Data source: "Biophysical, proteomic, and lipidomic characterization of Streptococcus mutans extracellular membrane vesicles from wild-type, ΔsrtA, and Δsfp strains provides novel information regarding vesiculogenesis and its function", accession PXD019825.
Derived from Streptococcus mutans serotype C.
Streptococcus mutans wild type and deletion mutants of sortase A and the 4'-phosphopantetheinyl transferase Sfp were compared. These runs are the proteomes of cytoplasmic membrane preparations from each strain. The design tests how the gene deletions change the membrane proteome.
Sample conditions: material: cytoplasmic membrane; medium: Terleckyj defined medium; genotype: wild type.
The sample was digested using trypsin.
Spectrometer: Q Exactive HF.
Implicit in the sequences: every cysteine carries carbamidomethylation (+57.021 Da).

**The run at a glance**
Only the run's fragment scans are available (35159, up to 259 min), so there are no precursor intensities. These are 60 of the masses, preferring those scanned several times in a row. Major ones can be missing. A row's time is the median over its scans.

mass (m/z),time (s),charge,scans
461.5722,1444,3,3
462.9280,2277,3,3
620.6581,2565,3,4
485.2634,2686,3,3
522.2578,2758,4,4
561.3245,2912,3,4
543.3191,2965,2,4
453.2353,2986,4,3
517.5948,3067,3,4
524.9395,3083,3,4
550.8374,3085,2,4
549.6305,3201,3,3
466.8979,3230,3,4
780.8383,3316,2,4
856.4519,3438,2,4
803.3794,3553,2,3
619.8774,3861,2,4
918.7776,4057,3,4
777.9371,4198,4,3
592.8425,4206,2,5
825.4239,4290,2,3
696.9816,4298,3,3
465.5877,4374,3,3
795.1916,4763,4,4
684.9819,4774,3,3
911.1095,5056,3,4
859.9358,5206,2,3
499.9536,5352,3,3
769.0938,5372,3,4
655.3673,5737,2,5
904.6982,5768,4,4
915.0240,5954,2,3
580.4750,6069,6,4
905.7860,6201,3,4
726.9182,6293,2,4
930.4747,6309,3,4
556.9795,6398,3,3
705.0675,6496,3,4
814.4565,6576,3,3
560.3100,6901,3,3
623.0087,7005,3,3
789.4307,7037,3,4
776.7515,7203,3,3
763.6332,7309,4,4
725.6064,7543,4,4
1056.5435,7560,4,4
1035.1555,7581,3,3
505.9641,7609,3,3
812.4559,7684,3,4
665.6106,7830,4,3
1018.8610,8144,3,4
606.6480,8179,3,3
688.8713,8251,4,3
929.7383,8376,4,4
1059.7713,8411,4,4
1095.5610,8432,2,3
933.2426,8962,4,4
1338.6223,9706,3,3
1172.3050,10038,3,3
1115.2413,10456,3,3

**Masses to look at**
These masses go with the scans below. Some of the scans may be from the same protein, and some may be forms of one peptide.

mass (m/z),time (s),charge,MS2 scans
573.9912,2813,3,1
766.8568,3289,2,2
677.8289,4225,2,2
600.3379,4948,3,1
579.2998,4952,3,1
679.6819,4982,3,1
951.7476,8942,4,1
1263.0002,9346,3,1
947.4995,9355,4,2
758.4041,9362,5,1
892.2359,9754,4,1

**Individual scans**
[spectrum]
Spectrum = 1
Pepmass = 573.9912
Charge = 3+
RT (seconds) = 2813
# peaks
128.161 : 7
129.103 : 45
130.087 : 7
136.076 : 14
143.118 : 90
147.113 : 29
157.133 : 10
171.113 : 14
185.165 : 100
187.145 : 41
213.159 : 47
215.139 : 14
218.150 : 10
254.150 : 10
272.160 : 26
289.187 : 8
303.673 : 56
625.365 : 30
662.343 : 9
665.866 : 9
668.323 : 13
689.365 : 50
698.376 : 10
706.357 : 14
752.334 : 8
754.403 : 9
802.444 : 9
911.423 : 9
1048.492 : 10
Proposed sequence: VIIAGAGGAAHLPGM(ox)VAAK, 90%
Protein: N5-carboxyaminoimidazole ribonucleotide mutase (purE, A0AAX1K792)
Peak identities: y1-18 129.103; y1-17 130.087; int. VA-28 143.118; y1 147.113; int. VA 171.113; a2 185.165; b2 213.159; y2 218.150; y3-17 272.160; y3 289.187; y7-64 625.365; y15^2 662.343; y7 689.365; y17^2 754.403; y8 802.444

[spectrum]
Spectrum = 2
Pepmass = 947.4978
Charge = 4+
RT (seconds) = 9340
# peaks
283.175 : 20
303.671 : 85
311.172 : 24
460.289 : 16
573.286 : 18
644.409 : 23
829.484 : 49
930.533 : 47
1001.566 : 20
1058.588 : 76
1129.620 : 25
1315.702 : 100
Proposed sequence: ALSGLDSLYSIVQMPGGVPVATMAIGEAGATNAALTALR, 60%; else other, 40%
Protein: N5-carboxyaminoimidazole ribonucleotide mutase (purE, A0AAX1K792), if the peptide is right
Peak identities: b4-18 311.172; y4 460.289; y6 644.409; y8 829.484; y9 930.533; y10 1001.566; y11 1058.588; y12 1129.620; y14 1315.702

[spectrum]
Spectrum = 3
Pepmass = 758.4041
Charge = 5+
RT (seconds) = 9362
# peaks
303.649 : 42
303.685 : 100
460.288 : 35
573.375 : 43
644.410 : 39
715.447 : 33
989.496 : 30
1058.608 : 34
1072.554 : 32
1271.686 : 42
Proposed sequence: ALSGLDSLYSIVQMPGGVPVATMAIGEAGATNAALTALR via the M+1 peak, 60%; else other, 40%
Protein: N5-carboxyaminoimidazole ribonucleotide mutase (purE, A0AAX1K792), if the peptide is right
Peak identities: y4 460.288; y5 573.375; y6 644.410; y7 715.447; b10-18 989.496

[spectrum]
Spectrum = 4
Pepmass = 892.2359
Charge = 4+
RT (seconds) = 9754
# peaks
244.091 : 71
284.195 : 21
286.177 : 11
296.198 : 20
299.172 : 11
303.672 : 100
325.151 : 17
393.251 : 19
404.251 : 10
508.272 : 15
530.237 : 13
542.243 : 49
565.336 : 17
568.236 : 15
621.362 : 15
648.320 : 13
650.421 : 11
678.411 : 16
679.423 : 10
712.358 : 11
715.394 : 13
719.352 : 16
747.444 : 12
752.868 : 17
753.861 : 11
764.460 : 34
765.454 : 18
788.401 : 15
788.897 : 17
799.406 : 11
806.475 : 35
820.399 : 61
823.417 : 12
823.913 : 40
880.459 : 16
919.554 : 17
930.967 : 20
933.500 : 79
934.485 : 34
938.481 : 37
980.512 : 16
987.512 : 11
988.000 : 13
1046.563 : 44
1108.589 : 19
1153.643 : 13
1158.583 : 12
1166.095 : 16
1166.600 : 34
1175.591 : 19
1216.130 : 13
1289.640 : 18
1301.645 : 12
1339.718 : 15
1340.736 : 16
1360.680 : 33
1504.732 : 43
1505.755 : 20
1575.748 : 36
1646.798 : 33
Proposed sequence: GLLLNALSIAPITDDVVTLAAGSANEILTAEDKEK, 90%
Protein: Hydroxymethylglutaryl-CoA synthase (IGS65_003480, A0AAX1K430)
Peak identities: int. NE 244.091; b3 284.195; int. TLA 286.177; y3 404.251; int. PITDD 542.243; b6-17 565.336; y5 648.320; b7-17 678.411; y6 719.352; y14^2 752.868; b8-18 764.460; b8-17 765.454; y15^2 788.401; y15^2 13C 788.897; y7 820.399; y16^2 823.913; y17^2 880.459; y18^2 930.967; y8 933.500; y19^2 980.512; y9 1046.563; y10-17 1158.583; y10 1175.591; y11 1289.640; y12 1360.680; y14 1504.732; y15 1575.748; y16 1646.798

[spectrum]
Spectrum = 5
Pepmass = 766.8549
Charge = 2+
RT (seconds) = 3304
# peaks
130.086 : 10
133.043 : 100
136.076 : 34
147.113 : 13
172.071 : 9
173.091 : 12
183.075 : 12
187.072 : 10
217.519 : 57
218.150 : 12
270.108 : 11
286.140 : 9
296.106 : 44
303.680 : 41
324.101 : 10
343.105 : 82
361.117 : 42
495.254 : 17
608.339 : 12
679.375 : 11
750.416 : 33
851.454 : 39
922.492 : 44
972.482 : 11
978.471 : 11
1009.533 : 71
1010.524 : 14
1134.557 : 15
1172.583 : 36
Proposed sequence: EACYSATAALNYAK, 99%
Protein: Hydroxymethylglutaryl-CoA synthase (IGS65_003480, A0AAX1K430)
Peak identities: y1-17 130.086; immonium C(cam) 133.043; immonium Y 136.076; y1 147.113; a2 173.091; b2-18 183.075; y2 218.150; int. CY-28 296.106; int. CY 324.101; b3-18 343.105; b3 361.117; y4 495.254; y5 608.339; y6 679.375; y7 750.416; y8 851.454; y9 922.492; y10 1009.533; y11 1172.583

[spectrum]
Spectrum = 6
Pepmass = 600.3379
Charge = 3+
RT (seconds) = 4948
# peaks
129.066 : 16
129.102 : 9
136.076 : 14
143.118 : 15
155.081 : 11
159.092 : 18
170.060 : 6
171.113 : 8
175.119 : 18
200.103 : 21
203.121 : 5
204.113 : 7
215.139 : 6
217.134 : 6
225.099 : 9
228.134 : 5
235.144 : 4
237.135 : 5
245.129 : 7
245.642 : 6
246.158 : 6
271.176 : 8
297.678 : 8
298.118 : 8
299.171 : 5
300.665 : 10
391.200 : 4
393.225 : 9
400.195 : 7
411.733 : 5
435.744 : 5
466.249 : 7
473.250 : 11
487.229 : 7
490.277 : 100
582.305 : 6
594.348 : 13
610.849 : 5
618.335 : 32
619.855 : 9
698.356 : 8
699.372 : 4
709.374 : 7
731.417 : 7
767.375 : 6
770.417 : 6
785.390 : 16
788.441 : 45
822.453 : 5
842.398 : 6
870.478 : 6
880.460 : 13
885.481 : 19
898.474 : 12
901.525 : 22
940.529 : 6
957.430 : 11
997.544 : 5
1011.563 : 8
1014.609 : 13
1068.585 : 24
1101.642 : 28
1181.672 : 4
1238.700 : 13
Proposed sequence: AGAVYVHSLLGIQPFAR, 99%
Protein: Hydroxymethylglutaryl-CoA synthase (IGS65_003480, A0AAX1K430)
Peak identities: b2 129.066; immonium Y 136.076; int. AV-28 143.118; int. AV 171.113; y1 175.119; b3 200.103; int. PF-28 217.134; int. HS 225.099; int. GAV 228.134; int. VH 237.135; int. PF 245.129; y4^2 245.642; y2 246.158; a4 271.176; b4 299.171; int. GAVY 391.200; y3 393.225; int. YVH 400.195; y4-17 473.250; int. YVHS 487.229; y4 490.277; y11-18^2 610.849; y5 618.335; y11^2 619.855; b7 698.356; y6 731.417; b8 785.390; y7 788.441; a9 870.478; b9-18 880.460; b9 898.474; y8 901.525; b10 1011.563; y9 1014.609; b11 1068.585; y10 1101.642; b12 1181.672; y11 1238.700

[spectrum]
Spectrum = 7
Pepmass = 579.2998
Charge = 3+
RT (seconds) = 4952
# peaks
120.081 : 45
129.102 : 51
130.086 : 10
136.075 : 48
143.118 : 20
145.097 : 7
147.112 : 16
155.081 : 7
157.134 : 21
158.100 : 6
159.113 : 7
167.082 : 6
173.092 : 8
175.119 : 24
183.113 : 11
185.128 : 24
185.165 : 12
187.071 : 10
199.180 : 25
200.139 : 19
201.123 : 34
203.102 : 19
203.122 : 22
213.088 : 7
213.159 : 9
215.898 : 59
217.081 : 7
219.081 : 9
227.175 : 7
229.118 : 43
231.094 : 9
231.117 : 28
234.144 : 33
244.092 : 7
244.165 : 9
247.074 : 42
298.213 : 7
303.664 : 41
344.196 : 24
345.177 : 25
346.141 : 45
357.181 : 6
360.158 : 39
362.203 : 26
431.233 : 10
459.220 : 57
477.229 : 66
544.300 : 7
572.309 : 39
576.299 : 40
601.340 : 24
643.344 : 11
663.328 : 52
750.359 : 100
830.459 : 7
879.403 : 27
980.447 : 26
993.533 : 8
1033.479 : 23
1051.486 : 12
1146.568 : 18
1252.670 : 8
Proposed sequence: IDMVILATESSVDQSK, 99%
Protein: Hydroxymethylglutaryl-CoA synthase (IGS65_003480, A0AAX1K430)
Peak identities: y1-18 129.102; y1-17 130.086; y1 147.112; int. LA-28 157.134; y3-17^2 173.092; int. LA 185.128; int. VI-28 185.165; int. IL-28 199.180; a2 201.123; int. MV-28 203.122; int. VI 213.159; int. ES 217.081; int. DM-28 219.081; int. IL 227.175; b2 229.118; int. MV 231.117; y2 234.144; int. DQ 244.092; int. DM 247.074; int. ILA 298.213; y3-18 344.196; y3-17 345.177; int. DMV 346.141; b3 360.158; y3 362.203; y4-18 459.220; y4 477.229; b5 572.309; y5 576.299; y6 663.328; y7 750.359; y8 879.403; y9 980.447; y10-18 1033.479; y10 1051.486; y11-18 1146.568

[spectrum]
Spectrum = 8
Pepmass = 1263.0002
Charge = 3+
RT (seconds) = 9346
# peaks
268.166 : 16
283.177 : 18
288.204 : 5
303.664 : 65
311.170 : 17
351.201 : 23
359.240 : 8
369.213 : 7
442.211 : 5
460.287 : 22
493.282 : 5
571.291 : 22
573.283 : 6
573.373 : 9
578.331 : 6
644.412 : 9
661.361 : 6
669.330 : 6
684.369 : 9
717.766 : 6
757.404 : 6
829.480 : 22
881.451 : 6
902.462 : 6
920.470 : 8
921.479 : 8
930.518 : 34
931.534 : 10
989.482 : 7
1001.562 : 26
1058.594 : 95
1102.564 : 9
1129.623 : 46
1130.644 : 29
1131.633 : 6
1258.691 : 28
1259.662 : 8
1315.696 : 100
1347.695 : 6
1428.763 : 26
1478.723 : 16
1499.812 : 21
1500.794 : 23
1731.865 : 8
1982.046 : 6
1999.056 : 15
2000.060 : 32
Proposed sequence: ALSGLDSLYSIVQMPGGVPVATMAIGEAGATNAALTALR, 90%
Protein: N5-carboxyaminoimidazole ribonucleotide mutase (purE, A0AAX1K792)
Peak identities: int. PVA 268.166; y2 288.204; b4-18 311.170; y3 359.240; int. PVAT 369.213; y4 460.287; int. PVATMA 571.291; y5 573.373; y6 644.412; b8 757.404; y8 829.480; b9-18 902.462; b9 920.470; b9 13C 921.479; b10-18 989.482; y10 1001.562; y11 1058.594; b11-18 1102.564; y12 1129.623; y13 1258.691; y14 1315.696; b13 1347.695; y15 1428.763; y16 1499.812; y21-17 1982.046; y21 1999.056; y21 13C 2000.060

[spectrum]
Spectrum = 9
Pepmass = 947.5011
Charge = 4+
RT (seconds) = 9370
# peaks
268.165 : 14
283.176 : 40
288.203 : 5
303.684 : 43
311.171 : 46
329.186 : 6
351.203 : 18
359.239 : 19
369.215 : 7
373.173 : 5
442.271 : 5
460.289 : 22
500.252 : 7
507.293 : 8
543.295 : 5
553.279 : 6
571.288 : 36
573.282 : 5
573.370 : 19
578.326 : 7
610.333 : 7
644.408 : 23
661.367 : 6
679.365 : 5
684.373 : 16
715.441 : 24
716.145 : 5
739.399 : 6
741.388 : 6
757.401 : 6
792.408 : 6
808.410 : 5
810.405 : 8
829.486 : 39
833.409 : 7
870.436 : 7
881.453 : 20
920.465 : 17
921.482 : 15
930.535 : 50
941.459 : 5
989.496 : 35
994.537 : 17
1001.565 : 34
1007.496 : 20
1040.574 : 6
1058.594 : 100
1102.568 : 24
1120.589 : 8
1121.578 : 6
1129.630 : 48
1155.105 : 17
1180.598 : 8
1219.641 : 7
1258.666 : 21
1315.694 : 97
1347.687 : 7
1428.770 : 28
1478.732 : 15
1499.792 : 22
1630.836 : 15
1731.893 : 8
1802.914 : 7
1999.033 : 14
The same neutral mass as scan 8, in a different charge state and at about the same time. Shared peaks include scan 8's y10, y11, y12, y13, y14, y15, y16 and y21.
Proposed sequence: ALSGLDSLYSIVQMPGGVPVATMAIGEAGATNAALTALR, 99%
Protein: N5-carboxyaminoimidazole ribonucleotide mutase (purE, A0AAX1K792)
Peak identities: int. PVA 268.165; y2 288.203; b4-18 311.171; b4 329.186; y3 359.239; b5 442.271; y4 460.289; int. PVATM 500.252; int. PGGVPV 507.293; int. PVATMA 571.288; y5 573.370; y6 644.408; y7 715.441; b8-18 739.399; y16-18^2 741.388; b8 757.401; y8 829.486; b9 920.465; y9 930.535; b10-18 989.496; y10 1001.565; b10 1007.496; y11-18 1040.574; y11 1058.594; b11-18 1102.568; b11 1120.589; y12 1129.630; y25^2 1155.105; b12 1219.641; y13 1258.666; y14 1315.694; b13 1347.687; y15 1428.770; b14 1478.732; y16 1499.792; y17 1630.836; y18 1731.893; y19 1802.914; y21 1999.033

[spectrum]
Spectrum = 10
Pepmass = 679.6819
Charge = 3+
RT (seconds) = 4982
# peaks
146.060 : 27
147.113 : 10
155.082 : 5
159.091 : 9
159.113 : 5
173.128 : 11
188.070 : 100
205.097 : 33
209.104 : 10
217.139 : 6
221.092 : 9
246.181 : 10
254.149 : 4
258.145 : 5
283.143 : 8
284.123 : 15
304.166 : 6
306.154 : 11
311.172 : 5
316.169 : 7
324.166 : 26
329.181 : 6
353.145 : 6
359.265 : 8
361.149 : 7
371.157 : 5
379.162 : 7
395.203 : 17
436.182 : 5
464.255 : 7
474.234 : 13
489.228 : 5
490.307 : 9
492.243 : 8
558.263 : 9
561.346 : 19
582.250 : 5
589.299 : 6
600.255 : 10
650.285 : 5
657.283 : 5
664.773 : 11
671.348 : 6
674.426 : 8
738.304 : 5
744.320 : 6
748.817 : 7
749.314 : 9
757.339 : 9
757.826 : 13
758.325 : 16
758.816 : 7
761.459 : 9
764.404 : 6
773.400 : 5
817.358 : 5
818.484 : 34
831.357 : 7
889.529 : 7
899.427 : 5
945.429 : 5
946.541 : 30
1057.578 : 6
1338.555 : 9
Proposed sequence: YGIGTPGESTQGAGSIAMLVK, 99%
Protein: Hydroxymethylglutaryl-CoA synthase (IGS65_003480, A0AAX1K430)
Peak identities: y1 147.113; b2 221.092; y2 246.181; int. GSI 258.145; int. PGE 284.123; b3-18 316.169; int. GIGT 329.181; y3 359.265; int. PGES 371.157; b5-18 474.234; y4 490.307; b5 492.243; y5 561.346; b6 589.299; y6 674.426; y7 761.459; y16-18^2 764.404; y16^2 773.400; y8 818.484; y9 889.529; b10-18 945.429; y10 946.541; y11-17 1057.578

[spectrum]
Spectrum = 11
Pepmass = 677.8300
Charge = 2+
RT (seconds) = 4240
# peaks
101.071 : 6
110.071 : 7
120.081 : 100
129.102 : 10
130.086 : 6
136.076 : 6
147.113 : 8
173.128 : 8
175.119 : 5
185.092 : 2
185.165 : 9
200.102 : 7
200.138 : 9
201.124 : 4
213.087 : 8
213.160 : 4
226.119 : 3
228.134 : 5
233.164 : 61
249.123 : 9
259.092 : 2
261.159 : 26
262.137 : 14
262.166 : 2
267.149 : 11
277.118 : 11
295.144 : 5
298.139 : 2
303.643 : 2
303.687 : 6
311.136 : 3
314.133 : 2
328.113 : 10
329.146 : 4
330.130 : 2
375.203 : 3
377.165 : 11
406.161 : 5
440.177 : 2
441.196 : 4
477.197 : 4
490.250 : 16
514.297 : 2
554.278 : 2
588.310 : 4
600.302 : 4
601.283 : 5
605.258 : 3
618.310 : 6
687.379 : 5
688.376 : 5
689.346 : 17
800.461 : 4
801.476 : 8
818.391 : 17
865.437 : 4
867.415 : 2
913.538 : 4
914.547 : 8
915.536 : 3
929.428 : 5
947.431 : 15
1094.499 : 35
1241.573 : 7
Proposed sequence: IFFEEAQLDDK, 99%
Protein: Hydroxymethylglutaryl-CoA synthase (IGS65_003480, A0AAX1K430)
Peak identities: immonium Q 101.071; immonium F 120.081; y1-18 129.102; y1-17 130.086; y1 147.113; int. AQ 200.102; a2 233.164; int. FE-28 249.123; int. EE 259.092; b2 261.159; y2 262.137; int. FF-28 267.149; int. FE 277.118; int. FF 295.144; int. EAQ-18 311.136; int. EAQ 329.146; int. EEA 330.130; y3 377.165; int. FEE 406.161; int. FEEA 477.197; y4 490.250; y5-18 600.302; y5-17 601.283; y5 618.310; y6 689.346; y7 818.391; y8-18 929.428; y8 947.431; y9 1094.499; y10 1241.573
Likely interfering peptide: DPDLLIVSQPTR [z=2] - y1 175.119; b2 213.087; b3 328.113; b4 441.196; b5 554.278; y5 588.310; y6 687.379; y7 800.461

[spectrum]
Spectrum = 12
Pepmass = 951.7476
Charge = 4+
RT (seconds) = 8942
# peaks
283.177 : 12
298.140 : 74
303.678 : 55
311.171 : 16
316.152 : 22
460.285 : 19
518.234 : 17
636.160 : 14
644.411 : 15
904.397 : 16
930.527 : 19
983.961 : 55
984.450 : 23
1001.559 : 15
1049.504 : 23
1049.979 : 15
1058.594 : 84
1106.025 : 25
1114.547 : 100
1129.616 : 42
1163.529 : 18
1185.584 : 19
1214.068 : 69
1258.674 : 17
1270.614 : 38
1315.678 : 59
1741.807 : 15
Proposed sequence: ALSGLDSLYSIVQM(ox)PGGVPVATMAIGEAGATNAALTALR via the M+1 peak, 30%; else ALSGLDSLYSIVQMPGGVPVATM(ox)AIGEAGATNAALTALR via the M+1 peak, 30%; else other, 40%
Protein: N5-carboxyaminoimidazole ribonucleotide mutase (purE, A0AAX1K792), if the peptide is right
Peak identities (top candidate): b4-18 311.171; y4 460.285; y6 644.411; y9 930.527; y10 1001.559; y11 1058.594; y12 1129.616; y13 1258.674; y14 1315.678

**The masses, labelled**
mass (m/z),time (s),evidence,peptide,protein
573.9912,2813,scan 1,VIIAGAGGAAHLPGM(ox)VAAK,purE
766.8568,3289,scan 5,EACYSATAALNYAK,Hydroxymethylglutaryl-CoA synthase (A0AAX1K430)
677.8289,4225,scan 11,IFFEEAQLDDK,Hydroxymethylglutaryl-CoA synthase (A0AAX1K430)
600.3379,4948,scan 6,AGAVYVHSLLGIQPFAR,Hydroxymethylglutaryl-CoA synthase (A0AAX1K430)
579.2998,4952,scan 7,IDMVILATESSVDQSK,Hydroxymethylglutaryl-CoA synthase (A0AAX1K430)
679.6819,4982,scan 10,YGIGTPGESTQGAGSIAMLVK,Hydroxymethylglutaryl-CoA synthase (A0AAX1K430)
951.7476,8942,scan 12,ALSGLDSLYSIVQM(ox)PGGVPVATMAIGEAGATNAALTALR via the M+1 peak (only a guess),"purE, if the peptide is right"
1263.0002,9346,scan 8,ALSGLDSLYSIVQMPGGVPVATMAIGEAGATNAALTALR,purE
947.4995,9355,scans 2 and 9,ALSGLDSLYSIVQMPGGVPVATMAIGEAGATNAALTALR,purE
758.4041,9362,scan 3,ALSGLDSLYSIVQMPGGVPVATMAIGEAGATNAALTALR via the M+1 peak (uncertain),"purE, if the peptide is right"
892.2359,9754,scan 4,GLLLNALSIAPITDDVVTLAAGSANEILTAEDKEK,Hydroxymethylglutaryl-CoA synthase (A0AAX1K430)

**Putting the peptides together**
- Scans 1, 8 and 9: 2 peptides of N5-carboxyaminoimidazole ribonucleotide mutase (purE, A0AAX1K792). These scans cover residues 64-82 and 96-134 of its 166 residues. Scans 2, 3 and 12 may belong here too.
- Scans 4, 5, 6, 7, 10 and 11: 6 peptides of Hydroxymethylglutaryl-CoA synthase (IGS65_003480, A0AAX1K430). These scans cover residues 36-103, 109-122, 143-163 and 350-360 of its 391 residues.